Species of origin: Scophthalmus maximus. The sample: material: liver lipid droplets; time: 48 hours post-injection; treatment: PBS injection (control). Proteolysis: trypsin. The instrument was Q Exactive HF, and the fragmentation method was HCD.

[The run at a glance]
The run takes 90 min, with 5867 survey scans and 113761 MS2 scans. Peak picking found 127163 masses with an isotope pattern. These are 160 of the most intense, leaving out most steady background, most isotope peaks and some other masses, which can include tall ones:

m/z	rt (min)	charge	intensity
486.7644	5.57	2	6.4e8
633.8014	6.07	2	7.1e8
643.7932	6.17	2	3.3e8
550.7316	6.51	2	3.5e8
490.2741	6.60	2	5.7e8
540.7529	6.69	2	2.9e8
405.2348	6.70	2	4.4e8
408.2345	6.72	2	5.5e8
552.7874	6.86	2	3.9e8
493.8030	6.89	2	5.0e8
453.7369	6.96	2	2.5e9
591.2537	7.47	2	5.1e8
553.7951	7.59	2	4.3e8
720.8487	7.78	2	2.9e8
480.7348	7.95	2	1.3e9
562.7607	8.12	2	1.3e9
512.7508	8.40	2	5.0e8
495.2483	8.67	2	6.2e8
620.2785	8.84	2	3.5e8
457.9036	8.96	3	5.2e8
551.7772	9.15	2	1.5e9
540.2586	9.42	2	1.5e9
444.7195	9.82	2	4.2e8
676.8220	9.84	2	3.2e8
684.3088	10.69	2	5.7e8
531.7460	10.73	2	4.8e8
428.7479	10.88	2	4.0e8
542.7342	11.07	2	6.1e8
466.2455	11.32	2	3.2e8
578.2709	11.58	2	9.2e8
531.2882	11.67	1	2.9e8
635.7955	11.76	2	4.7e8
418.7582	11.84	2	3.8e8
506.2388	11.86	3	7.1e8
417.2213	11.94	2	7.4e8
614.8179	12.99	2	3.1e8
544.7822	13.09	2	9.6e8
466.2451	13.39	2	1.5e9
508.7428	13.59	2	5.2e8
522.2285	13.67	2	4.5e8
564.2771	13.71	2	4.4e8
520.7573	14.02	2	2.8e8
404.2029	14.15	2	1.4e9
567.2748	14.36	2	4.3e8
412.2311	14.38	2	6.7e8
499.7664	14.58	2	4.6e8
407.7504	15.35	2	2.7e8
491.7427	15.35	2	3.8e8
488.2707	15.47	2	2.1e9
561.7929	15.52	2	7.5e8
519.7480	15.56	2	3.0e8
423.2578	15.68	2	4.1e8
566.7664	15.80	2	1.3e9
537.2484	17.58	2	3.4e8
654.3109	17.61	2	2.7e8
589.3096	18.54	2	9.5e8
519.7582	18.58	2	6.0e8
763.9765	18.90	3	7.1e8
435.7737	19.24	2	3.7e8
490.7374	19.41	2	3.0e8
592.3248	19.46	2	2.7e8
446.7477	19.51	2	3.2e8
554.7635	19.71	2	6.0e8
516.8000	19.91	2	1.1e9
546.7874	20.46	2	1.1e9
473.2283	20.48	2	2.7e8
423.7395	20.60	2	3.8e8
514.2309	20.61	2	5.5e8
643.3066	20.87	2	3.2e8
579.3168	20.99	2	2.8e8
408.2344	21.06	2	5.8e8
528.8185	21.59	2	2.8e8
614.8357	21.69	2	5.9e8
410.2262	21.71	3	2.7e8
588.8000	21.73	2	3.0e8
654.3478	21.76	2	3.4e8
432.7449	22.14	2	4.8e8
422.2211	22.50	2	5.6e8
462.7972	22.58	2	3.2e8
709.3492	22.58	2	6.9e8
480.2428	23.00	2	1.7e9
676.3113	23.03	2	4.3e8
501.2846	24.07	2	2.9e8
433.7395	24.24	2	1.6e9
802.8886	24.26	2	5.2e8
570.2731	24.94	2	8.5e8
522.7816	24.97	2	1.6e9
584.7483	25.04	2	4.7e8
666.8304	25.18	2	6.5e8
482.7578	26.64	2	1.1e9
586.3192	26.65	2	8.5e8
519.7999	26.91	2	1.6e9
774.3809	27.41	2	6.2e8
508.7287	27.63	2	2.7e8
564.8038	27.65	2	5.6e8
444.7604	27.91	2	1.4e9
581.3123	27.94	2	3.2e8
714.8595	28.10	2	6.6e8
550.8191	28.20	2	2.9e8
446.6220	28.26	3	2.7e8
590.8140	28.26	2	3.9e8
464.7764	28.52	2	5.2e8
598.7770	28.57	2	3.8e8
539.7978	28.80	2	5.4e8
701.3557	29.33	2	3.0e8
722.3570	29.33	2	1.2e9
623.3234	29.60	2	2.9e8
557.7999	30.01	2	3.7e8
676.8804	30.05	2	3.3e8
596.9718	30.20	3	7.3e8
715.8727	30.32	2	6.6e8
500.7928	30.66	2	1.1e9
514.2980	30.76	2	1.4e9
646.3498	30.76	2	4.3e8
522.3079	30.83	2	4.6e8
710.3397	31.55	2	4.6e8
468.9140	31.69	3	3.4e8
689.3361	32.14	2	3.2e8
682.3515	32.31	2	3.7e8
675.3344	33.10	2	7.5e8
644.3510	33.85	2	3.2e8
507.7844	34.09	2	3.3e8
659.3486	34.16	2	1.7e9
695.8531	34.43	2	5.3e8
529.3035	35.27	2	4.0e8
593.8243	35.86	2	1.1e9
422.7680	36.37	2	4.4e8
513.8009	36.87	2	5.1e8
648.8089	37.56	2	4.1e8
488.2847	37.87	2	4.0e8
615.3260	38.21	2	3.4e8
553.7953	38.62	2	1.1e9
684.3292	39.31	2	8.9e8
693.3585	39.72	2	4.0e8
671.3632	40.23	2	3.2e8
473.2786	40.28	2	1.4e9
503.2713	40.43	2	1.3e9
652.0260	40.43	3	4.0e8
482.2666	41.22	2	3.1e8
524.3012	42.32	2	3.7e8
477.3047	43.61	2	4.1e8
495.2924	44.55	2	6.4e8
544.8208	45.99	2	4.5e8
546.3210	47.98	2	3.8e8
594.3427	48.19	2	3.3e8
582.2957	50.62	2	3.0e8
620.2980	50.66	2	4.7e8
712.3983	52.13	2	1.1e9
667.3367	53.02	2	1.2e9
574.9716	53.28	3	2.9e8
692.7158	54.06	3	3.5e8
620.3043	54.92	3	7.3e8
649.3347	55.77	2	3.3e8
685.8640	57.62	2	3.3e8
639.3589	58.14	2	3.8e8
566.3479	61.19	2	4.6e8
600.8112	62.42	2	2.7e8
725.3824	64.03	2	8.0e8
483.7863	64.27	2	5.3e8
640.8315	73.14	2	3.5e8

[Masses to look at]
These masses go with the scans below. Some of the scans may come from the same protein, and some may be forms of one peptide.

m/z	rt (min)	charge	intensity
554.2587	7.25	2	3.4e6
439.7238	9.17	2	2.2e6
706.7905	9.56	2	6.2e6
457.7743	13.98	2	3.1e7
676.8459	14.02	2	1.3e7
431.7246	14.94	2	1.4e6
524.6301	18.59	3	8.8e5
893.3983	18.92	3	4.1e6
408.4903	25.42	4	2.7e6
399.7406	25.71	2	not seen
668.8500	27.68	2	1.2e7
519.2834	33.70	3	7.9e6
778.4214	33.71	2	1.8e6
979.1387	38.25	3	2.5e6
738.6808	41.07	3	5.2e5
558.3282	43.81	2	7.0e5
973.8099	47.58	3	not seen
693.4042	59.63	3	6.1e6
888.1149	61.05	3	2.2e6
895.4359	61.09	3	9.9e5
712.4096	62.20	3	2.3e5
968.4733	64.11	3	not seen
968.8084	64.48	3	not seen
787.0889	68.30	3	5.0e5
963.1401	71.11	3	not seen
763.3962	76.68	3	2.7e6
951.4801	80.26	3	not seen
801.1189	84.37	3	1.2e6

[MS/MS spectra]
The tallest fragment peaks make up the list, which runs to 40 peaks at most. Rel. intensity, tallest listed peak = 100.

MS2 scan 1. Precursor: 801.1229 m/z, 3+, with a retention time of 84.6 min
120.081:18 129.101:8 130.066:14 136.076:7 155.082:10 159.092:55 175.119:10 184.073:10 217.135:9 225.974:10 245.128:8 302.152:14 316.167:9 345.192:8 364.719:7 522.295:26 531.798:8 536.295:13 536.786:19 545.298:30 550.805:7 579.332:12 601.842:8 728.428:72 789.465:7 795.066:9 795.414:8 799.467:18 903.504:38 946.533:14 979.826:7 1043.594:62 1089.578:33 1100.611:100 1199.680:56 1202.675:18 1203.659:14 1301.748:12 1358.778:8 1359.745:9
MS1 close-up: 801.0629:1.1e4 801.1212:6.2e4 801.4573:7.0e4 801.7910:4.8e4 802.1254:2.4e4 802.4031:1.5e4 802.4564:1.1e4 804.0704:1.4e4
Putative IDs:
#1 LLHNTPLNWLVGPFAPLLTER (99%)
From: Perilipin (plin3, A0A2U9C4X3)
What each peak is: 1100.61 y10+, 728.43 y6+, 1043.59 y9+, 1199.68 y11+, 159.09 imm(W), 903.50 b8+, 1089.58 b9+, 545.30 b9++, 522.30 y9++, 536.79 b9-NH3++, 799.47 y7+, 120.08 imm(F), 1202.68 b10+, 302.15 int. GPF, 946.53 y8+, 536.30 b9-H2O++, 1301.75 b11+, 579.33 b5+, 175.12 y1+, 155.08 int. GP, 217.14 int. PF-CO, 316.17 int. PFA, 601.84 b10++, 245.13 int. PF, 1358.78 b12+, 550.81 y10++, 789.47 b7+, 364.72 y6++

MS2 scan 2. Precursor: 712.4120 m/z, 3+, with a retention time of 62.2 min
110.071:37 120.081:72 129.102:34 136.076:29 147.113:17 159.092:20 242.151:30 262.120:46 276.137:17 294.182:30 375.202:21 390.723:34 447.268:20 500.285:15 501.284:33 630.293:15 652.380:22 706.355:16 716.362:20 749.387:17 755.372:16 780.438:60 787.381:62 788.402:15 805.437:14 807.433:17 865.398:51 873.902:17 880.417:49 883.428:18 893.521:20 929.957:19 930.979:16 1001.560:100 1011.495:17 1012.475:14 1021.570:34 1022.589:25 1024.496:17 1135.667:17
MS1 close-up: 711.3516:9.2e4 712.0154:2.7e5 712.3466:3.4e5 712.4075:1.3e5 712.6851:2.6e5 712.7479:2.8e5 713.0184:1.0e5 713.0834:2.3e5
Putative IDs:
#1 (cam)-LRDPLQLQLPVQQLTTSK (30%)
#2 other (70%)
From: Calcium uniporter protein (MCU, A0A8D3A8R5), if the peptide is right
What each peak is: 1001.56 y9+, 780.44 b6+, 390.72 b6++, 129.10 y1-H2O+, 1021.57 b8+, 501.28 y9++, 652.38 b5+, 893.52 b7+, 159.09 y3-H2O++, 447.27 b7++, 147.11 y1+, 788.40 y7-NH3+, 805.44 y7+

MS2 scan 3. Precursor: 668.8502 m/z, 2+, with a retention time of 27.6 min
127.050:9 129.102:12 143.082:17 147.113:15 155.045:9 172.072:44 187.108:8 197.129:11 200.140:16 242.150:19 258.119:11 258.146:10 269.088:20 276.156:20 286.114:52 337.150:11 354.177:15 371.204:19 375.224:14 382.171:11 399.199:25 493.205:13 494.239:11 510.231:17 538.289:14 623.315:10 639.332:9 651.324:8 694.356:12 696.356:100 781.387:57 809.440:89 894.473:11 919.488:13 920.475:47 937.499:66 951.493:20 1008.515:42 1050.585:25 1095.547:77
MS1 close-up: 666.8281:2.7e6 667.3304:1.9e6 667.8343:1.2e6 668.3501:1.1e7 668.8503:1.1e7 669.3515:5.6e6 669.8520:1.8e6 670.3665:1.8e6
Putative IDs:
#1 AAVSGGISTVMSTR (99%)
From: Perilipin (plin3, A0A2U9C4X3)
What each peak is: 1095.55 y11+, 781.39 y7+, 1008.52 y10+, 951.49 y9+, 242.15 b3+, 143.08 b2+, 694.36 y6+, 894.47 y8+, 494.24 y4+, 258.15 int. AVS
Another precursor seems to contribute: GNNLQIGTYVEK, charge 2, m/z 668.35; its peaks: 147.11 y1+, 172.07 b2+, 276.16 y2+, 286.11 b3+, 375.22 y3+, 399.20 b4+, 538.29 y4+, 639.33 y5+, 696.36 y6+, 809.44 y7+, 937.50 y8+, 1050.59 y9+

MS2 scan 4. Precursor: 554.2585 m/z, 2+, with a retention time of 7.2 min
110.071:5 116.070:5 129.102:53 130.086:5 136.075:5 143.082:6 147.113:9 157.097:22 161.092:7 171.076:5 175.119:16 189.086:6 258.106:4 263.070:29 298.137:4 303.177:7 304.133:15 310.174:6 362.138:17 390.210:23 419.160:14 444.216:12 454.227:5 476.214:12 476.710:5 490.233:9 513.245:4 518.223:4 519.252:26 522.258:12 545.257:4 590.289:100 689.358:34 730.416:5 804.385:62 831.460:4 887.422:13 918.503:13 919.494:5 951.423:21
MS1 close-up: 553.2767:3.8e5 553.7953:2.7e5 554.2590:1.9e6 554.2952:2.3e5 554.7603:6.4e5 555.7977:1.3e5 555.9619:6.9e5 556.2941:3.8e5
Putative IDs:
#1 GVM(ox)DVAESGAR (99%)
From: Perilipin (plin3, A0A2U9C4X3)
What each peak is: 590.29 y6+, 804.39 y8+, 129.10 a2+, 689.36 y7+, 263.07 int. M(ox)D, 519.25 y5+, 390.21 y4+, 157.10 b2+, 951.42 y9+, 362.14 int. VM(ox)D, 175.12 y1+, 304.13 b3+, 419.16 b4+, 887.42 y9-CH4SO+, 476.21 y9++, 444.22 y9-CH4SO++, 522.26 precursor-CH4SO++, 490.23 a5+, 303.18 y3+, 454.23 b5-CH4SO+, 518.22 b5+, 545.26 precursor-H2O++

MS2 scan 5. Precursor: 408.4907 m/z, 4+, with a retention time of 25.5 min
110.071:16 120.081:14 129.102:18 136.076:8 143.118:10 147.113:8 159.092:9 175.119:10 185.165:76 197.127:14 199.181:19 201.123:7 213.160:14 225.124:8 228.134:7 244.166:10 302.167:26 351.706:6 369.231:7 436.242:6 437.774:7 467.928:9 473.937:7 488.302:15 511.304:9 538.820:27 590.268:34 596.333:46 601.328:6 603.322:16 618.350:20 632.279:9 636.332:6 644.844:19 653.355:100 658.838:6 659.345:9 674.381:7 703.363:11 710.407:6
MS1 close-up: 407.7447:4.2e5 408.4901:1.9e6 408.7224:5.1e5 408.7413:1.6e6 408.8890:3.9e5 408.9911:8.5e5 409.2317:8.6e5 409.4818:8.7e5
Putative IDs:
#1 LVINDTTHLVRPPR (99%)
From: Calcium uniporter protein (MCU, A0A8D3A8R5)
What each peak is: 653.36 y11++, 185.17 a2+, 596.33 y10++, 538.82 y9++, 644.84 y11-NH3++, 110.07 imm(H), 488.30 y8++, 213.16 b2+, 175.12 y1+, 369.23 y3+, 437.77 y7++, 228.13 int. IN

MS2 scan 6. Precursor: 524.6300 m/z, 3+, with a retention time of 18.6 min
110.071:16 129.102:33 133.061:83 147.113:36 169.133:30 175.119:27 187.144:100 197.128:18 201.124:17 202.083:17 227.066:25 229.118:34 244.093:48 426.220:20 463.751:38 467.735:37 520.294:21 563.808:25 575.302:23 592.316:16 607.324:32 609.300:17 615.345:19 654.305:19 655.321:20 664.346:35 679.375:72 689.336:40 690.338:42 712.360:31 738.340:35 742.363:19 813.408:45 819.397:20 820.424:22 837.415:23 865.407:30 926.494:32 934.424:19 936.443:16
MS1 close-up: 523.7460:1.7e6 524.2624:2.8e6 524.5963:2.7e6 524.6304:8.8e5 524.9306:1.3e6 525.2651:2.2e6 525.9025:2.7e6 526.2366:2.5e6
Putative IDs:
#1 TLGAAATTGSKPILDR (60%)
#2 other (40%)
From: Perilipin (plin3, A0A2U9C4X3), if the peptide is right
What each peak is: 187.14 a2+, 679.38 y14++, 813.41 b10-H2O+, 175.12 y1+, 615.35 y12++, 197.13 b2-H2O+

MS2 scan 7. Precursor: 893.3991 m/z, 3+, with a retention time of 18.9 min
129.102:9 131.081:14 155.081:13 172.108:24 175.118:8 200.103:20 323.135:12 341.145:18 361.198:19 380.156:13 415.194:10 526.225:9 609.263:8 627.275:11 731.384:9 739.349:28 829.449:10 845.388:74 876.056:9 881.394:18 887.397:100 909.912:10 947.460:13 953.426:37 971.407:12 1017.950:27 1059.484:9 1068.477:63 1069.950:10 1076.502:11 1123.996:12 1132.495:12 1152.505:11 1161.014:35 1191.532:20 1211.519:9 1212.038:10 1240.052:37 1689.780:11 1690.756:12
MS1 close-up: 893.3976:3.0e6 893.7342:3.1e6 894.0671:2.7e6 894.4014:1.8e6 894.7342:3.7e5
Putative IDs:
#1 QAGTGQTESEPDGTKDESEQLEWR (99%)
From: Perilipin (plin3, A0A2U9C4X3)
What each peak is: 887.40 precursor-H2O+++, 845.39 y14++, 1068.48 y18++, 953.43 y16++, 1240.05 y22++, 1161.01 y20++, 739.35 y12++, 1017.95 y17++, 172.11 a2+, 1191.53 y9+, 200.10 b2+, 361.20 y2+, 341.15 b4-NH3+, 947.46 y7+, 1132.50 y19++, 1124.00 y19-NH3++, 971.41 b10-H2O+, 1689.78 y14+, 627.28 b7-NH3+, 1152.51 y20-NH3++, 1076.50 y8+, 909.91 y15++, 415.19 b5+, 731.38 y5+, 1059.48 y8-NH3+, 526.23 b6-NH3+, 175.12 y1+

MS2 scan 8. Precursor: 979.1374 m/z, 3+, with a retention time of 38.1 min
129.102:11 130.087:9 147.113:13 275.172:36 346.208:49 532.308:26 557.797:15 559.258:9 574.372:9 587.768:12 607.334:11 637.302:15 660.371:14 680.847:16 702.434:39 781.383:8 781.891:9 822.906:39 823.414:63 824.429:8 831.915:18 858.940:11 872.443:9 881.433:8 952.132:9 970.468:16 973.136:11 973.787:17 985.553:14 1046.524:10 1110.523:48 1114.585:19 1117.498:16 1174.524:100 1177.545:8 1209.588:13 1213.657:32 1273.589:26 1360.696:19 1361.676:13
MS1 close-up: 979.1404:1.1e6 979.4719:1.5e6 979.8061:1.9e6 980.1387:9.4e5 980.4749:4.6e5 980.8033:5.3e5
Putative IDs:
#1 LPILHQPADEVM(ox)SNTVGMM(diox)YQSVAGAK (55%)
#2 LPILHQPADEVM(ox)SNTVGM(diox)MYQSVAGAK (35%)
The doubt is over which residue is modified.
From: Perilipin (plin3, A0A2U9C4X3)
What each peak is for the first candidate: 1174.52 y11+, 823.41 b15-NH3++, 346.21 y4+, 702.43 b6+, 822.91 b15-H2O++, 275.17 y3+, 1213.66 b11+, 1273.59 y12+, 532.31 y6+, 1360.70 b12+, 1114.59 b10+, 831.92 b15++, 680.85 b12++, 1117.50 y10+, 637.30 y12++, 557.80 b10++, 985.55 b9+, 660.37 y7+, 147.11 y1+, 587.77 y11++, 129.10 y1-H2O+, 973.14 precursor-H2O+++, 607.33 b11++, 559.26 y10++, 130.09 y1-NH3+, 574.37 b5+, 872.44 b16-H2O++, 781.89 b14++ M+1, 781.38 b14++, 881.43 b16++

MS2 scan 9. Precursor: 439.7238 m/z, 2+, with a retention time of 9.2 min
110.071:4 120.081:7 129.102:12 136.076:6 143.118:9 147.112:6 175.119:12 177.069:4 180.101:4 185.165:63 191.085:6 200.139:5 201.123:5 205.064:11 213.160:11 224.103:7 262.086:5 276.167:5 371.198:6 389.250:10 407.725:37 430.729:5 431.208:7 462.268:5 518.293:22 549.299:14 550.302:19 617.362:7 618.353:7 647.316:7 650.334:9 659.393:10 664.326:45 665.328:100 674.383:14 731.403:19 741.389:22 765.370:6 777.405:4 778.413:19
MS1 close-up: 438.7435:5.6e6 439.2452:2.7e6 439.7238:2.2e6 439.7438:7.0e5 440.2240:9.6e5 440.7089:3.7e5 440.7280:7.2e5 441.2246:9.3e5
Putative IDs:
#1 M(ox)GGVELTR (99%)
From: Perilipin (plin3, A0A2U9C4X3)
What each peak is: 407.73 precursor-CH4SO++, 518.29 y4+, 731.40 y7+, 674.38 y6+, 175.12 y1+, 205.06 b2+, 389.25 y3+, 431.21 precursor-NH3++, 617.36 y5+, 276.17 y2+, 262.09 b3+, 177.07 a2+

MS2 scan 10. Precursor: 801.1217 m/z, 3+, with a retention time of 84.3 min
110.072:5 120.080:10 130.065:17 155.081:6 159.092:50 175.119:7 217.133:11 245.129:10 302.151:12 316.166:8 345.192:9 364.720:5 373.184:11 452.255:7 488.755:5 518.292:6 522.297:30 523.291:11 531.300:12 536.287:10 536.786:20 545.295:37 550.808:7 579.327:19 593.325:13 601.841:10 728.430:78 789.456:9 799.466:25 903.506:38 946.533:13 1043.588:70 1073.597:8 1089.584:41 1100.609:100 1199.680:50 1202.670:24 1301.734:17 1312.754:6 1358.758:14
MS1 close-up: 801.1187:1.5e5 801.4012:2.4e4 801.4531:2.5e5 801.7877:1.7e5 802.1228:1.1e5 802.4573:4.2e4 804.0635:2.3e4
The same precursor as scan 1 and at about the same time. Shared peaks include that scan's y6++, y7+, y8+, y9+, y9++, y10+, y10++ and y11+.
Putative IDs:
#1 LLHNTPLNWLVGPFAPLLTER (99%)
From: Perilipin (plin3, A0A2U9C4X3)
What each peak is: 1100.61 y10+, 728.43 y6+, 1043.59 y9+, 1199.68 y11+, 159.09 imm(W), 1089.58 b9+, 903.51 b8+, 545.30 b9++, 522.30 y9++, 799.47 y7+, 1202.67 b10+, 536.79 b9-NH3++, 579.33 b5+, 1301.73 b11+, 1358.76 b12+, 946.53 y8+, 593.33 b10-NH3++, 302.15 int. GPF, 217.13 int. PF-CO, 373.18 int. GPFA, 601.84 b10++, 536.29 b9-H2O++, 245.13 int. PF, 120.08 imm(F), 789.46 b7+, 316.17 int. PFA, 452.26 b8++, 175.12 y1+, 550.81 y10++, 155.08 int. GP, 518.29 y4+, 1312.75 y12+, 110.07 imm(H), 364.72 y6++

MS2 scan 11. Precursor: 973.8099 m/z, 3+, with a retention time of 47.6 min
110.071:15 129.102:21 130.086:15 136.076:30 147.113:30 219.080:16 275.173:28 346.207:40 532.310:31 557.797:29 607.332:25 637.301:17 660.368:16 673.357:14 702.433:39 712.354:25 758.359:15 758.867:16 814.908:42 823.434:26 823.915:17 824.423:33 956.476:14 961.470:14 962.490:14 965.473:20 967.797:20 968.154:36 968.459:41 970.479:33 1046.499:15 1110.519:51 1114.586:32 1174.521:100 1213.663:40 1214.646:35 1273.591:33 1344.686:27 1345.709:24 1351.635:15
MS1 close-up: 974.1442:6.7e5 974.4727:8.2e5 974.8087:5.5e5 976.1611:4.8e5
Putative IDs:
#1 LPILHQPADEVMSNTVGM(ox)M(ox)YQSVAGAK (99%)
From: Perilipin (plin3, A0A2U9C4X3)
What each peak is: 1174.52 y11+, 1110.52 y11-CH4SO+, 814.91 b15-H2O++, 346.21 y4+, 1213.66 b11+, 702.43 b6+, 970.48 y9+, 1273.59 y12+, 824.42 b15++ M+1, 1114.59 b10+, 532.31 y6+, 147.11 y1+, 136.08 imm(Y), 557.80 b10++, 275.17 y3+, 1344.69 b12+, 823.43 y8+, 607.33 b11++, 129.10 y1-H2O+, 967.80 precursor-H2O+++, 823.92 b15++, 637.30 y12++, 219.08 int. MS, 660.37 y7+, 1351.64 b25++, 110.07 imm(H), 130.09 y1-NH3+

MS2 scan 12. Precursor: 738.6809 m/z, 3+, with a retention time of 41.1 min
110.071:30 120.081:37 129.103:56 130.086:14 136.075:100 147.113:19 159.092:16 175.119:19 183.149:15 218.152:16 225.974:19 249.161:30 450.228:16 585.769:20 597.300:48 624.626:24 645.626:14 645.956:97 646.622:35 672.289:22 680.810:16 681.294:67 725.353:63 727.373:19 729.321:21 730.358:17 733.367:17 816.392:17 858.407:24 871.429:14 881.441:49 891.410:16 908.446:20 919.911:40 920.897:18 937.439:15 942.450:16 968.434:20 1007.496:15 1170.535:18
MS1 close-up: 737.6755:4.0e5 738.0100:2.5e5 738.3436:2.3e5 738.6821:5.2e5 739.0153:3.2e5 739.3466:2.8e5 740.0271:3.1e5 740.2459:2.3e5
Putative IDs:
#1 LLTHWEQM(ox)DYGVQFTSSR (90%)
From: ORM1-like protein 2 (F2P81_011163, A0A6A4SXT5)
What each peak is: 136.08 imm(Y), 725.35 y6+, 881.44 y8+, 597.30 y5+, 120.08 imm(F), 110.07 imm(H), 908.45 b7+, 968.43 b16-NH3++, 585.77 b9++, 175.12 y1+, 1170.54 b9+, 159.09 imm(W), 450.23 y4+

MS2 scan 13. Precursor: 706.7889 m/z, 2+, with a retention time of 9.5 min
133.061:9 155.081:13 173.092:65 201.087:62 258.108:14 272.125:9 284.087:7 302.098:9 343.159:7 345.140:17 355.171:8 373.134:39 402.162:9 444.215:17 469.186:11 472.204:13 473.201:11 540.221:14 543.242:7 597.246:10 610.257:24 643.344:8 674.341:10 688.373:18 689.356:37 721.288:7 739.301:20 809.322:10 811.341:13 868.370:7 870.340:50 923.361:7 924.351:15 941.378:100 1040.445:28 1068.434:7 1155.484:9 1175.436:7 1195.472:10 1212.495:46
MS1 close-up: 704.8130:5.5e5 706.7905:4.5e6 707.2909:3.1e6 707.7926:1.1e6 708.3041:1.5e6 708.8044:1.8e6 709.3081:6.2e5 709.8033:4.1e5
Putative IDs:
#1 AEGDVAMEHAGPDN (99%)
From: Perilipin (plin3, A0A2U9C4X3)
What each peak is: 941.38 y9+, 173.09 a2+, 201.09 b2+, 870.34 y8+, 1212.50 y12+, 373.13 b4+, 1040.45 y10+, 610.26 y6+, 739.30 y7+, 345.14 y3+, 924.35 y9-NH3+, 258.11 b3+, 155.08 int. GP, 472.20 b5+, 473.20 y5+, 469.19 int. AMEH, 1195.47 y12-NH3+, 272.13 int. GDV, 133.06 y1+, 402.16 y4+, 302.10 int. EGD, 1068.43 b11+, 543.24 b6+, 721.29 y7-H2O+, 284.09 int. EGD-H2O, 343.16 int. GDVA, 923.36 y9-H2O+

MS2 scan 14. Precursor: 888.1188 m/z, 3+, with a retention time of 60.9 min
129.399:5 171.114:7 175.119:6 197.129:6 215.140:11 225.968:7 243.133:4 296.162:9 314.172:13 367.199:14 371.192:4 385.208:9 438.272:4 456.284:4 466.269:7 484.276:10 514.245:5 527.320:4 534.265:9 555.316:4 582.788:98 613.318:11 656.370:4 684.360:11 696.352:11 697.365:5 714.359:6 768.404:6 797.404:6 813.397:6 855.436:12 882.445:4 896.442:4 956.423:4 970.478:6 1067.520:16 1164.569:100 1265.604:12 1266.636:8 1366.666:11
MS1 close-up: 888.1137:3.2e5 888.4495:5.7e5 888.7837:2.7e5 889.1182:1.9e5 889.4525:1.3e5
Putative IDs:
#1 ELAAVAEPVTSEVTTPPDSPSYFVR (90%)
From: Perilipin (plin3, A0A2U9C4X3)
What each peak is: 1164.57 y10+, 582.79 y10++, 1067.52 y9+, 367.20 b4-H2O+, 314.17 b3+, 855.44 y7+, 1265.60 y11+, 613.32 int. PVTSEV, 1366.67 y12+, 684.36 b7+, 215.14 a2+, 484.28 b5+, 296.16 b3-H2O+, 385.21 b4+, 534.27 y9++, 171.11 int. AV, 466.27 b5-H2O+, 197.13 int. PV, 970.48 y8+, 175.12 y1+, 768.40 y6+, 243.13 b2+, 371.19 int. AVAE, 882.45 precursor-NH3+++, 456.28 a5+, 527.32 a6+, 555.32 b6+

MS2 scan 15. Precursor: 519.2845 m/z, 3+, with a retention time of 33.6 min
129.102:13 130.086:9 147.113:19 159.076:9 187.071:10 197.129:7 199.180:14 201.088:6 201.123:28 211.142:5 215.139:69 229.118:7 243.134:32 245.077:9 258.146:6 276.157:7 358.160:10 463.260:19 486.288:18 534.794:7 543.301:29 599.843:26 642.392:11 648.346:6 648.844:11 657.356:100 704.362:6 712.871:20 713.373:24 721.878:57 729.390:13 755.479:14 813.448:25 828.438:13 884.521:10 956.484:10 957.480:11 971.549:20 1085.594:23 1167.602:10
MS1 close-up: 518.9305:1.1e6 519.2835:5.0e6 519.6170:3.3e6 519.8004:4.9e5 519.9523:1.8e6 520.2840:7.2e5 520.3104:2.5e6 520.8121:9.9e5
Putative IDs:
#1 LEDLNSELRPLEK (99%)
From: Calcium uniporter protein (MCU, A0A8D3A8R5)
What each peak is: 657.36 y11++, 215.14 a2+, 721.88 y12++, 243.13 b2+, 543.30 y9++, 201.12 int. DL-CO, 599.84 y10++, 713.37 y12-H2O++ M+1, 1085.59 y9+, 712.87 y12-H2O++, 971.55 y8+, 147.11 y1+, 486.29 y4+, 755.48 y6+, 129.10 y1-H2O+, 642.39 y5+, 648.84 y11-NH3++, 358.16 b3+, 884.52 y7+, 1167.60 b10+, 130.09 y1-NH3+, 245.08 int. ED, 229.12 int. DL, 276.16 y2+, 534.79 y9-NH3++, 648.35 y11-H2O++, 258.15 y2-H2O+, 211.14 int. PL

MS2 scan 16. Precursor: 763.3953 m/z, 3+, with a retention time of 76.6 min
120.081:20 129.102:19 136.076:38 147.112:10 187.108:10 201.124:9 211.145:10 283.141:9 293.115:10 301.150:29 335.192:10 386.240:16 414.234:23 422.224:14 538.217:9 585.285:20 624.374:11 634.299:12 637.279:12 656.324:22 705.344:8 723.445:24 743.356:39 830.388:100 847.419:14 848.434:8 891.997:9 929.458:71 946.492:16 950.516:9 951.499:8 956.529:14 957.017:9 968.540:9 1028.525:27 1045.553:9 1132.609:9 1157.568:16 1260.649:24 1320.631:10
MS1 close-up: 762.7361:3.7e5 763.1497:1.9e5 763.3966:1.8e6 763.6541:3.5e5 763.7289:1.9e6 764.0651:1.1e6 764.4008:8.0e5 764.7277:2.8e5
Putative IDs:
#1 VSNLPLVSSAYEVVSSAYSSTK (99%)
From: Perilipin (plin3, A0A2U9C4X3)
What each peak is: 830.39 y8+, 929.46 y9+, 743.36 y7+, 136.08 imm(Y), 301.15 b3+, 1028.53 y10+, 1260.65 b12+, 723.45 b7+, 414.23 b4+, 656.32 y6+, 585.29 y5+, 129.10 y1-H2O+, 1157.57 y11+, 386.24 a4+, 422.22 y4+, 624.37 b6+, 211.15 int. LP, 293.12 int. YE, 335.19 y3+, 147.11 y1+, 1320.63 y12+, 187.11 b2+, 968.54 b10+, 283.14 b3-H2O+

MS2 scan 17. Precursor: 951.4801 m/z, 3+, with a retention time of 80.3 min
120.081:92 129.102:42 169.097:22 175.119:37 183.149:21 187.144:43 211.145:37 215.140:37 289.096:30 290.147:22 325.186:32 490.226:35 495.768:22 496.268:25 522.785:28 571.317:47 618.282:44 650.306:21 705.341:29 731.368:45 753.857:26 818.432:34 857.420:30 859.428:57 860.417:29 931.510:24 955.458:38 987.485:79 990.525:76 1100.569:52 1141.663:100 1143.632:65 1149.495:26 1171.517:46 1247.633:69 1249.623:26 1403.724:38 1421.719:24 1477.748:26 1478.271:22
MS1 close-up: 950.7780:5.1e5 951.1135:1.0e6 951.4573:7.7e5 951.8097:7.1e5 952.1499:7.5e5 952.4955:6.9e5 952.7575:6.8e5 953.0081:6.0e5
Putative IDs:
#1 C(cam)QFTLKPLSDC(cam)VGVFLQQLQAEDR (90%)
From: Calcium uniporter protein (MCU, A0A8D3A8R5)
What each peak is: 120.08 imm(F), 987.49 y8+, 1247.63 y10+, 859.43 y7+, 1100.57 y9+, 731.37 y6+, 618.28 y5+, 187.14 int. TL-CO, 1403.72 y12+, 215.14 int. TL, 211.15 int. PL, 175.12 y1+, 490.23 y4+, 289.10 b2+, 753.86 b13++, 290.15 y2+, 183.15 int. PL-CO

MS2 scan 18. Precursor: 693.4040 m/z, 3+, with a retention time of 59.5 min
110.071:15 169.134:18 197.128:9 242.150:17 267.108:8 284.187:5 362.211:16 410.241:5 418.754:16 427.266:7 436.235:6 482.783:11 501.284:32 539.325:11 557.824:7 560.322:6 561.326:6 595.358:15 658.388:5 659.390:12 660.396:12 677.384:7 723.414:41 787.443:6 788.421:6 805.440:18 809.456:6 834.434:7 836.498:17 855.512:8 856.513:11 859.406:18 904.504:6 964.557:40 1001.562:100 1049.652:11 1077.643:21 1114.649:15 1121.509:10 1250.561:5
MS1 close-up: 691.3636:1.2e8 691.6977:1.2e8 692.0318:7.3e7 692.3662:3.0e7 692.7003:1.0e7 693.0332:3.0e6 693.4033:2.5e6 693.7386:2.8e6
Putative IDs:
#1 LRDPLQLQLPVQQLTTSK (99%)
From: Calcium uniporter protein (MCU, A0A8D3A8R5)
What each peak is: 1001.56 y9+, 723.41 b6+, 964.56 b8+, 501.28 y9++, 1077.64 b9+, 805.44 y7+, 169.13 int. PV-CO, 242.15 int. LQ, 836.50 b7+, 418.75 b7++, 362.21 b6++, 595.36 b5+, 1114.65 y10+, 1049.65 a9+, 539.33 b9++, 482.78 b8++, 197.13 int. PV, 557.82 y10++, 677.38 y6+, 904.50 y8+, 436.24 y4+, 788.42 y7-NH3+, 410.24 b7-NH3++

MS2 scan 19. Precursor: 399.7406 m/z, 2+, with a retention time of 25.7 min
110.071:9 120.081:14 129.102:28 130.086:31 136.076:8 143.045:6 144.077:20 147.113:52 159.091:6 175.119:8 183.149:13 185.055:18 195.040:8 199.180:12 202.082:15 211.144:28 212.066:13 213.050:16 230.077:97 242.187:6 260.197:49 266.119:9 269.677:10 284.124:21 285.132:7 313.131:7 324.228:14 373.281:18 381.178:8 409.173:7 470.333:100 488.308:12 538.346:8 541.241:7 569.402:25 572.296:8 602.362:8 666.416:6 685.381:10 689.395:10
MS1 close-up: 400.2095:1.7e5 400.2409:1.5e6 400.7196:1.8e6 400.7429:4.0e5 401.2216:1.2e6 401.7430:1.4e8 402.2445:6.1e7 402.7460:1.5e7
Putative IDs:
#1 DNVPLLK (99%)
From: Perilipin (plin3, A0A2U9C4X3)
What each peak is: 470.33 y4+, 230.08 b2+, 147.11 y1+, 260.20 y2+, 130.09 y1-NH3+, 129.10 y1-H2O+, 211.14 int. PL, 569.40 y5+, 373.28 y3+, 213.05 b2-NH3+, 202.08 a2+, 324.23 int. PLL, 183.15 int. PL-CO, 212.07 b2-H2O+, 409.17 b4-NH3+, 666.42 y6-NH3+, 242.19 y2-H2O+

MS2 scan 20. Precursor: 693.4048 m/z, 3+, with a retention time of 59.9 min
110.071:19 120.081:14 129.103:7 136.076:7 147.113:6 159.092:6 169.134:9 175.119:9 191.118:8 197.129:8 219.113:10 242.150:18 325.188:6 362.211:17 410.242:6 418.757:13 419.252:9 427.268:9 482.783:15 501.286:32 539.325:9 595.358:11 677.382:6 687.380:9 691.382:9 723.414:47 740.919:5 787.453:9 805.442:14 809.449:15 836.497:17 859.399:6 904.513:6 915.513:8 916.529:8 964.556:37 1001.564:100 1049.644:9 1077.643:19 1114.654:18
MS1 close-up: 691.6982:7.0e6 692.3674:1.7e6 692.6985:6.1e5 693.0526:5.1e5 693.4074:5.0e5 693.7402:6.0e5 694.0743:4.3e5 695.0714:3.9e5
Same precursor as scan 18 and at about the same time. The peaks in common include scan 18's b9+, b9++, y6+, y7+, y8+, y9+, y9++ and y10+.
Putative IDs:
#1 LRDPLQLQLPVQQLTTSK (99%)
From: Calcium uniporter protein (MCU, A0A8D3A8R5)
What each peak is: 1001.56 y9+, 723.41 b6+, 964.56 b8+, 501.29 y9++, 1077.64 b9+, 1114.65 y10+, 242.15 int. LQ, 362.21 b6++, 836.50 b7+, 482.78 b8++, 805.44 y7+, 418.76 b7++, 595.36 b5+, 1049.64 a9+, 169.13 int. PV-CO, 539.33 b9++, 197.13 int. PV, 129.10 y1-H2O+, 904.51 y8+, 325.19 int. PVQ, 677.38 y6+, 147.11 y1+, 410.24 b7-NH3++

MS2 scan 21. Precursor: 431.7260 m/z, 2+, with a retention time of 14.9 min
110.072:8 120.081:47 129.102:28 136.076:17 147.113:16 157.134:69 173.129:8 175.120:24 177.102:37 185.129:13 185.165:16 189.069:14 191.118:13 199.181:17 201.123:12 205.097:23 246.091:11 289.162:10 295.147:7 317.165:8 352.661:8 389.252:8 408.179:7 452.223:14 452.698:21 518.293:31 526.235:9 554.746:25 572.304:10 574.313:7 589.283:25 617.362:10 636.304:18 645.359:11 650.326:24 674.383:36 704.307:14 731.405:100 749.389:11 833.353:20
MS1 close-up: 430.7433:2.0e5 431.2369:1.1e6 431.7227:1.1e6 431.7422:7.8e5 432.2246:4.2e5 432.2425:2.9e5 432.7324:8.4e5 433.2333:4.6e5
Relative to scan 9, this peptide measures about 16.00 Da lighter. Recurring here: that scan's y1+, y3+, y4+, y5+, y6+ and y7+. Shifted by that mass: scan 9's b2+ to 189.07, b3+ to 246.09.
Putative IDs:
#1 MGGVELTR (99%)
From: Perilipin (plin3, A0A2U9C4X3)
What each peak is: 731.41 y7+, 674.38 y6+, 518.29 y4+, 175.12 y1+, 189.07 b2+, 246.09 b3+, 617.36 y5+, 389.25 y3+

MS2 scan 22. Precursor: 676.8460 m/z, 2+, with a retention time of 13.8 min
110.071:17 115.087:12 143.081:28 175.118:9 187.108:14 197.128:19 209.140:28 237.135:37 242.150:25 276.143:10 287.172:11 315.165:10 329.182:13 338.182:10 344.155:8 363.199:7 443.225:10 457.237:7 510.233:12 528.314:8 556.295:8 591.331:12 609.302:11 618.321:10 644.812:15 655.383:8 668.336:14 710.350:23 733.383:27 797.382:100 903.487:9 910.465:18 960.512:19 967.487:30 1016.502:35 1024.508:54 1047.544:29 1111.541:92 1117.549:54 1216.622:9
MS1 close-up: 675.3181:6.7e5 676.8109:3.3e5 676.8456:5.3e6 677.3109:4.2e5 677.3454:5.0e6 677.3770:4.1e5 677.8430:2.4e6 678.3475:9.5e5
Compared with scan 3, the neutral mass is about 15.99 Da heavier. Recurring here: that scan's b2+ and b3+. Moved by the same mass: scan 3's y4+ to 510.23, y6+ to 710.35, y7+ to 797.38, y8+ to 910.47, y9+ to 967.49.
Putative IDs:
#1 AAVSGGISTVM(ox)STR (99%)
From: Perilipin (plin3, A0A2U9C4X3)
What each peak is: 797.38 y7+, 1111.54 y11+, 1024.51 y10+, 967.49 y9+, 1047.54 y11-CH4SO+, 143.08 b2+, 733.38 y7-CH4SO+, 242.15 b3+, 710.35 y6+, 960.51 y10-CH4SO+, 910.47 y8+, 668.34 precursor-NH3++, 187.11 int. VS, 329.18 b4+, 115.09 a2+, 510.23 y4+, 609.30 y5+, 443.23 b6+, 315.17 int. AVSG, 903.49 y9-CH4SO+, 175.12 y1+, 363.20 y3+
Another precursor seems to contribute: HVTPSVDGLGSER, charge 2, m/z 677.34; its peaks: 237.14 b2+, 338.18 b3+, 618.32 y6+, 1016.50 y10+, 1117.55 y11+, 1216.62 y12+

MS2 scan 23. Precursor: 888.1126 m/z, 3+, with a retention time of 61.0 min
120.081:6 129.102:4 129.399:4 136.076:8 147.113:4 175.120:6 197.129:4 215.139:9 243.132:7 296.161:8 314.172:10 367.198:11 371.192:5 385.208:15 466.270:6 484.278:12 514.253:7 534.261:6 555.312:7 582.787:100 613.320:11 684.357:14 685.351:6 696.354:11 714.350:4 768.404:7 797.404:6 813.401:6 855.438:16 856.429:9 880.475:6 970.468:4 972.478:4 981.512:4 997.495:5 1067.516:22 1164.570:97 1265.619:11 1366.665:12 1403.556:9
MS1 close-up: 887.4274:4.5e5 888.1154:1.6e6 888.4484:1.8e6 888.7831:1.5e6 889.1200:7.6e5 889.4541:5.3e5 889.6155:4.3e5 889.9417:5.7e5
The same precursor as scan 14 and at about the same time. Recurring here: that scan's y7+, y8+, y9+, y9++, y10+, y10++, y11+ and y12+.
Putative IDs:
#1 ELAAVAEPVTSEVTTPPDSPSYFVR (99%)
From: Perilipin (plin3, A0A2U9C4X3)
What each peak is: 582.79 y10++, 1164.57 y10+, 1067.52 y9+, 855.44 y7+, 385.21 b4+, 684.36 b7+, 484.28 b5+, 1366.67 y12+, 1265.62 y11+, 367.20 b4-H2O+, 613.32 int. PVTSEV, 314.17 b3+, 215.14 a2+, 296.16 b3-H2O+, 136.08 imm(Y), 514.25 int. PVTSE, 243.13 b2+, 555.31 b6+, 768.40 y6+, 534.26 y9++, 120.08 imm(F), 175.12 y1+, 466.27 b5-H2O+, 880.48 b9+, 371.19 int. AVAE, 970.47 y8+, 197.13 int. PV

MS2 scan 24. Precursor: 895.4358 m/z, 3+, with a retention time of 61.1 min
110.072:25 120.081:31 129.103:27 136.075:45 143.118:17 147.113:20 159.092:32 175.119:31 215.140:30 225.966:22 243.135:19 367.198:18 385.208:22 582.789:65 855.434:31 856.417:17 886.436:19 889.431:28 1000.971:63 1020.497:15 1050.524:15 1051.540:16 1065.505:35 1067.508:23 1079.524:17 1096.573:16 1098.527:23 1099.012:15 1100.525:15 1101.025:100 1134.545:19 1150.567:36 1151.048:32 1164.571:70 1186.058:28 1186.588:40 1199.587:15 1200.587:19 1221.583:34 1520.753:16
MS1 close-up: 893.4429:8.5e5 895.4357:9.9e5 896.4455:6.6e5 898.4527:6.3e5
Putative IDs:
#1 ELAAVAEPVTSEVTTPPDSPSYFVR with a sodium ion in place of a proton (+21.982 Da) (unlocalised) (40%)
#2 other (60%)
From: Perilipin (plin3, A0A2U9C4X3), if the peptide is right
What each peak is: 1101.03 y20++, 1164.57 y10+, 582.79 y10++, 1000.97 y18++, 136.08 imm(Y), 1150.57 y21++, 1065.51 y19++, 1221.58 y23++, 855.43 y7+, 120.08 imm(F), 175.12 y1+, 215.14 a2+, 1186.06 y22++, 889.43 precursor-H2O+++, 1067.51 y9+, 385.21 b4+, 243.14 b2+, 367.20 b4-H2O+, 1520.75 b15+

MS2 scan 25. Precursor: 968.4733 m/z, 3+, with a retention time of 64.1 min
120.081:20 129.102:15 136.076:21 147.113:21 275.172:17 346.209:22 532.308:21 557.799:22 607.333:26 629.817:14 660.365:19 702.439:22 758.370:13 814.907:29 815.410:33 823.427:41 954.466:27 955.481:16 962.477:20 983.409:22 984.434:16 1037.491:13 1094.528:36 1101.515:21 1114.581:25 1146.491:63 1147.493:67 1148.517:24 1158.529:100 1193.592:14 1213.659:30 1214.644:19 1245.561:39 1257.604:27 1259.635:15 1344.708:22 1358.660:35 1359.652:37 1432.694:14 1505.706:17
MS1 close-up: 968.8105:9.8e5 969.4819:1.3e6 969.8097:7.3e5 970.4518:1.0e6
Compared with scan 11, the neutral mass is about 16.01 Da lighter. Shared peaks include that scan's b11++, b12+, y1+, y3+, y4+, y6+, y7+ and y8+. Moved by the same mass: scan 11's y9+ to 954.47, y11+ to 1158.53, y12+ to 1257.60.
Putative IDs:
#1 LPILHQPADEVMSNTVGM(ox)MYQSVAGAK (85%)
#2 LPILHQPADEVMSNTVGMM(ox)YQSVAGAK (15%)
The doubt is over which residue is modified.
From: Perilipin (plin3, A0A2U9C4X3)
What each peak is for the first candidate: 1158.53 y11+, 823.43 y8+, 1359.65 y13+ M+1, 1094.53 y11-CH4SO+, 1358.66 y13+, 815.41 b15-NH3++, 1213.66 b11+, 814.91 b15-H2O++, 954.47 y9+, 1257.60 y12+, 607.33 b11++, 1114.58 b10+, 702.44 b6+, 557.80 b10++, 1344.71 b12+, 346.21 y4+, 147.11 y1+, 136.08 imm(Y), 1101.52 y10+, 532.31 y6+, 962.48 precursor-H2O+++, 660.37 y7+, 275.17 y3+, 129.10 y1-H2O+, 1193.59 y12-CH4SO+

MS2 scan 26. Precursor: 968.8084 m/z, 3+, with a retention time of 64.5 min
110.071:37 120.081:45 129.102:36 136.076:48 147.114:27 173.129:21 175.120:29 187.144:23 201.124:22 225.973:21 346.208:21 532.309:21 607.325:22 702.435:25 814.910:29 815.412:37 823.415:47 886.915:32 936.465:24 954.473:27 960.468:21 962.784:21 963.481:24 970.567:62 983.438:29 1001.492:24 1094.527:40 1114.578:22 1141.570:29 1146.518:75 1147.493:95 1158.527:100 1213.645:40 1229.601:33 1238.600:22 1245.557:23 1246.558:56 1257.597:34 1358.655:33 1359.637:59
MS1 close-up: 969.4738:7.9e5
Putative IDs:
#1 LPILHQPADEVMSNTVGM(ox)MYQSVAGAK selected as M+1 (80%)
#2 LPILHQPADEVMSNTVGMM(ox)YQSVAGAK selected as M+1 (5%)
#3 other (15%)
The doubt is over which residue is modified.
From: Perilipin (plin3, A0A2U9C4X3)
What each peak is for the first candidate: 1158.53 y11+, 136.08 imm(Y), 823.42 y8+, 1213.65 b11+, 1094.53 y11-CH4SO+, 815.41 b15-NH3++, 110.07 imm(H), 129.10 y1-H2O+, 1257.60 y12+, 1358.66 y13+, 886.92 y17-NH3++, 814.91 b15-H2O++, 147.11 y1+, 954.47 y9+, 702.44 b6+, 936.47 y9-H2O+, 201.12 y2-NH3+, 607.33 b11++, 1114.58 b10+, 532.31 y6+, 962.78 precursor-NH3+++, 346.21 y4+

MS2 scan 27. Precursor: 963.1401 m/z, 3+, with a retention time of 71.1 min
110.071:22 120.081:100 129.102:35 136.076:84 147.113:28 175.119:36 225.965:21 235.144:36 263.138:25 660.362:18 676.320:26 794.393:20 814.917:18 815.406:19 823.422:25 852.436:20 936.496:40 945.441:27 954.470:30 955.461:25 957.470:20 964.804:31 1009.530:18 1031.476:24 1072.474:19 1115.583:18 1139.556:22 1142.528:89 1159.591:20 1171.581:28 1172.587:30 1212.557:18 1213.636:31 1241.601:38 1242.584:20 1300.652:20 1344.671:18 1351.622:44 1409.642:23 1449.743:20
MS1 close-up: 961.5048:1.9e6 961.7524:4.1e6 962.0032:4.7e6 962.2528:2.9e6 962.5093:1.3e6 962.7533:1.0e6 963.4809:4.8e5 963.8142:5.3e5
Relative to scan 25, this peptide measures about 16.00 Da lighter. Shared peaks include scan 25's b11+, y1+, y7+, y8+ and y9+. Moved by the same mass: that scan's y11+ to 1142.53, y12+ to 1241.60.
Putative IDs:
#1 LPILHQPADEVMSNTVGMMYQSVAGAK (90%)
From: Perilipin (plin3, A0A2U9C4X3)
What each peak is: 1142.53 y11+, 136.08 imm(Y), 1241.60 y12+, 129.10 y1-H2O+, 1213.64 b11+, 954.47 y9+, 147.11 y1+, 823.42 y8+, 110.07 imm(H), 957.47 precursor-NH3+++, 815.41 b15-NH3++, 1344.67 b12+, 814.92 b15-H2O++, 660.36 y7+

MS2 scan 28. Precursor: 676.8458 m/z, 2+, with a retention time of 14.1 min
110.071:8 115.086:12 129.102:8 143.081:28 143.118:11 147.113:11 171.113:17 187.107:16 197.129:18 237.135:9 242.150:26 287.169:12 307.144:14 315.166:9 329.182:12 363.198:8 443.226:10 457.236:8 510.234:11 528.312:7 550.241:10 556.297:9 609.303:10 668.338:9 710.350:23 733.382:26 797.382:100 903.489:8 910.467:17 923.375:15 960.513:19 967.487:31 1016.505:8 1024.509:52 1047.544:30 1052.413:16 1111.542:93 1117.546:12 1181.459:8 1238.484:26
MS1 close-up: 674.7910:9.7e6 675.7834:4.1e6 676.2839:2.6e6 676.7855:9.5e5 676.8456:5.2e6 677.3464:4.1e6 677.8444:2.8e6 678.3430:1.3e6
The same precursor as scan 22 and at about the same time. The peaks in common include that scan's y4+, y5+, y6+, y7+, y8+, y9+, y10+ and y11+.
Putative IDs:
#1 AAVSGGISTVM(ox)STR (99%)
From: Perilipin (plin3, A0A2U9C4X3)
What each peak is: 797.38 y7+, 1111.54 y11+, 1024.51 y10+, 967.49 y9+, 1047.54 y11-CH4SO+, 143.08 b2+, 242.15 b3+, 733.38 y7-CH4SO+, 710.35 y6+, 960.51 y10-CH4SO+, 910.47 y8+, 171.11 int. AV, 187.11 int. VS, 115.09 a2+, 329.18 b4+, 510.23 y4+, 143.12 int. AV-CO, 443.23 b6+, 609.30 y5+, 668.34 precursor-NH3++, 315.17 int. AVSG, 363.20 y3+, 903.49 y9-CH4SO+

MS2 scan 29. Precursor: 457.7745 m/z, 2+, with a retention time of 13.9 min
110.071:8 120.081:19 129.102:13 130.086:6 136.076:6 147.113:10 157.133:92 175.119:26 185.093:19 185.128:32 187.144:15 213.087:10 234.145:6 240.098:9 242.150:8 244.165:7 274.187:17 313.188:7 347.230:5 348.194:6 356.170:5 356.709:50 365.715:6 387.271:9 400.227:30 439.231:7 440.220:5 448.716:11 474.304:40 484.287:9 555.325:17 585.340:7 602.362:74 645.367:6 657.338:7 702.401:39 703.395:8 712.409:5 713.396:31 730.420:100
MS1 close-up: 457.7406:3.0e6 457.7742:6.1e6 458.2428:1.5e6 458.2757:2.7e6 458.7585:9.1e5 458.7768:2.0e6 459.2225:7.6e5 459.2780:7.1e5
Putative IDs:
#1 ALQQSLVR (99%)
From: Perilipin (plin3, A0A2U9C4X3)
What each peak is: 730.42 y6+, 157.13 a2+, 602.36 y5+, 356.71 y6-H2O++, 474.30 y4+, 185.13 b2+, 713.40 y6-NH3+, 175.12 y1+, 274.19 y2+, 387.27 y3+, 242.15 int. LQ, 313.19 b3+, 585.34 y5-NH3+, 365.72 y6++, 712.41 y6-H2O+

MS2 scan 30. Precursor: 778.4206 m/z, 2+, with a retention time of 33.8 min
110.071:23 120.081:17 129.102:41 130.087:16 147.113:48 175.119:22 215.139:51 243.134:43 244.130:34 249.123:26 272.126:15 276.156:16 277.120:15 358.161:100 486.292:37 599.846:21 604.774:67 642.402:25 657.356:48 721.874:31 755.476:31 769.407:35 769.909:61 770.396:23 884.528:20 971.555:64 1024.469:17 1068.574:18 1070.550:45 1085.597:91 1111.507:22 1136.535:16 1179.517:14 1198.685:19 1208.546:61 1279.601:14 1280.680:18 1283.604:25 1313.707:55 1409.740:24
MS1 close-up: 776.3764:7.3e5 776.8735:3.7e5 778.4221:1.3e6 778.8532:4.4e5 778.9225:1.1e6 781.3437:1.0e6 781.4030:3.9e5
Same neutral mass as scan 15, in a different charge state and at about the same time. Shared peaks include that scan's y5+, y6+, y7+, y8+, y9+, y10++, y11++ and y12++.
Putative IDs:
#1 LEDLNSELRPLEK (99%)
From: Calcium uniporter protein (MCU, A0A8D3A8R5)
What each peak is: 358.16 b3+, 1085.60 y9+, 971.56 y8+, 769.91 precursor-NH3++, 1313.71 y11+, 215.14 a2+, 147.11 y1+, 657.36 y11++, 1070.55 b9+, 243.13 b2+, 129.10 y1-H2O+, 486.29 y4+, 769.41 precursor-H2O++, 755.48 y6+, 721.87 y12++, 642.40 y5+, 1409.74 b12+, 599.85 y10++, 884.53 y7+, 1198.69 y10+, 1068.57 y9-NH3+, 1280.68 b11+, 130.09 y1-NH3+, 276.16 y2+

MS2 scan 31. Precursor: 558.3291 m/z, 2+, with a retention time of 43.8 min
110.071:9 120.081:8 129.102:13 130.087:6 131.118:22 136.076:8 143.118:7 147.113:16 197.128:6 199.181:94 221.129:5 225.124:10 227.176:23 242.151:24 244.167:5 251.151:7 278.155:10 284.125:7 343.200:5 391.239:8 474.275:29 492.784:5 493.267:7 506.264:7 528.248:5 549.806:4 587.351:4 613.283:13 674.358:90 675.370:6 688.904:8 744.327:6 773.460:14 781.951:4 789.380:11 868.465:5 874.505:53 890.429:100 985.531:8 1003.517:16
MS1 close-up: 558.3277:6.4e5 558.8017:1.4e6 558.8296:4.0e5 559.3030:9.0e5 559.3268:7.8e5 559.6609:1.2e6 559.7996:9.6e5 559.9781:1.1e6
Putative IDs:
#1 LQTVSLPVMK (99%)
From: Regucalcin (rgn, A0A8D2ZCI5)
What each peak is: 874.51 y8+, 474.28 y4+, 242.15 b2+, 147.11 y1+, 773.46 y7+, 129.10 y1-H2O+, 278.16 y2+, 225.12 b2-NH3+, 985.53 y9-NH3+, 493.27 y9-NH3++, 130.09 y1-NH3+, 492.78 y9-H2O++, 343.20 b3+, 587.35 y5+
Another precursor seems to contribute: IITDPADLMK, charge 2, m/z 558.80; its peaks: 227.18 b2+, 391.24 y3+, 506.26 y4+, 674.36 y6+, 789.38 y7+, 890.43 y8+, 1003.52 y9+

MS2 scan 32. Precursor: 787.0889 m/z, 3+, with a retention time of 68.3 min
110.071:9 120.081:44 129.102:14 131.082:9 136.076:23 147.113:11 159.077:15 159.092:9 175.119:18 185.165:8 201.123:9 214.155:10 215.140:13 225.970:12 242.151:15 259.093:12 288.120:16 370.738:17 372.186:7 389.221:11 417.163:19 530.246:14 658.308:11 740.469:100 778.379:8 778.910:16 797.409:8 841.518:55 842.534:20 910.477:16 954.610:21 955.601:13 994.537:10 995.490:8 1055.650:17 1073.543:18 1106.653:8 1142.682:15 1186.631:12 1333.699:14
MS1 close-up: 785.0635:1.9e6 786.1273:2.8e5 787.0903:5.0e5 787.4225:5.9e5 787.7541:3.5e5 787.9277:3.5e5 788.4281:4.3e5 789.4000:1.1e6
Putative IDs:
#1 SAEELQSSLGNTSTLTPLLLER (90%)
From: Perilipin (plin3, A0A2U9C4X3)
What each peak is: 740.47 y6+, 841.52 y7+, 954.61 y8+, 417.16 b4+, 175.12 y1+, 370.74 y6++, 1055.65 y9+, 288.12 b3+, 242.15 int. LQ, 1142.68 y10+, 159.08 b2+, 530.25 b5+, 215.14 int. TL, 259.09 int. EE, 658.31 b6+, 214.16 int. LQ-CO, 201.12 int. SL, 131.08 a2+, 372.19 int. SLGN

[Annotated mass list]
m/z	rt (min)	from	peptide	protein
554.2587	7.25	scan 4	GVM(ox)DVAESGAR	plin3
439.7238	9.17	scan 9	M(ox)GGVELTR	plin3
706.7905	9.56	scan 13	AEGDVAMEHAGPDN	plin3
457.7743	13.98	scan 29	ALQQSLVR	plin3
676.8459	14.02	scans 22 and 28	AAVSGGISTVM(ox)STR	plin3
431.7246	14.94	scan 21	MGGVELTR	plin3
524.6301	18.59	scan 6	TLGAAATTGSKPILDR (uncertain)	plin3, if the peptide is right
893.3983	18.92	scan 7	QAGTGQTESEPDGTKDESEQLEWR	plin3
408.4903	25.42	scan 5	LVINDTTHLVRPPR	MCU
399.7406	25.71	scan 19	DNVPLLK	plin3
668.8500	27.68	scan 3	AAVSGGISTVMSTR	plin3
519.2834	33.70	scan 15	LEDLNSELRPLEK	MCU
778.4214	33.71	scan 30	LEDLNSELRPLEK	MCU
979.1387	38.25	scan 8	LPILHQPADEVM(ox)SNTVGMM(diox)YQSVAGAK (site uncertain)	plin3
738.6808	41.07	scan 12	LLTHWEQM(ox)DYGVQFTSSR	ORM1-like protein 2 (A0A6A4SXT5)
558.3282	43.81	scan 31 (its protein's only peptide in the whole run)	LQTVSLPVMK	rgn (rests on one peptide)
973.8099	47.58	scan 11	LPILHQPADEVMSNTVGM(ox)M(ox)YQSVAGAK	plin3
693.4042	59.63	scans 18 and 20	LRDPLQLQLPVQQLTTSK	MCU
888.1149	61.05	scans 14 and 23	ELAAVAEPVTSEVTTPPDSPSYFVR	plin3
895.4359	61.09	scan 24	ELAAVAEPVTSEVTTPPDSPSYFVR, carrying a sodium ion in place of a proton (+21.982 Da) at an undetermined site (only a guess)	plin3, if the peptide is right
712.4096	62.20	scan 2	(cam)-LRDPLQLQLPVQQLTTSK (only a guess)	MCU, if the peptide is right
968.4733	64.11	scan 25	LPILHQPADEVMSNTVGM(ox)MYQSVAGAK (site uncertain)	plin3
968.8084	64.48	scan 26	LPILHQPADEVMSNTVGM(ox)MYQSVAGAK selected as M+1 (site uncertain)	plin3
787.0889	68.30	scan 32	SAEELQSSLGNTSTLTPLLLER	plin3
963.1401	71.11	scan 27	LPILHQPADEVMSNTVGMMYQSVAGAK	plin3
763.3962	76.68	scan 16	VSNLPLVSSAYEVVSSAYSSTK	plin3
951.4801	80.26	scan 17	C(cam)QFTLKPLSDC(cam)VGVFLQQLQAEDR	MCU
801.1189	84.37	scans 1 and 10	LLHNTPLNWLVGPFAPLLTER	plin3

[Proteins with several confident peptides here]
- Scans 1, 3, 4, 7, 8, 9, 10, 11, 13, 14, 16, 19, 21, 22, 23, 25, 26, 27, 28, 29 and 32: 12 peptides of Perilipin (plin3, A0A2U9C4X3). These scans cover residues 29-68, 107-133, 141-162, 192-216, 228-235, 289-312, 352-373 and 392-426 of its 426 residues. Scans 6 and 24 may belong here too.
- Scans 5, 15, 17, 18, 20 and 30: 4 peptides of Calcium uniporter protein (MCU, A0A8D3A8R5). These scans cover residues 199-222, 253-266, 309-321 and 436-453 of its 454 residues. Scan 2 may belong here too.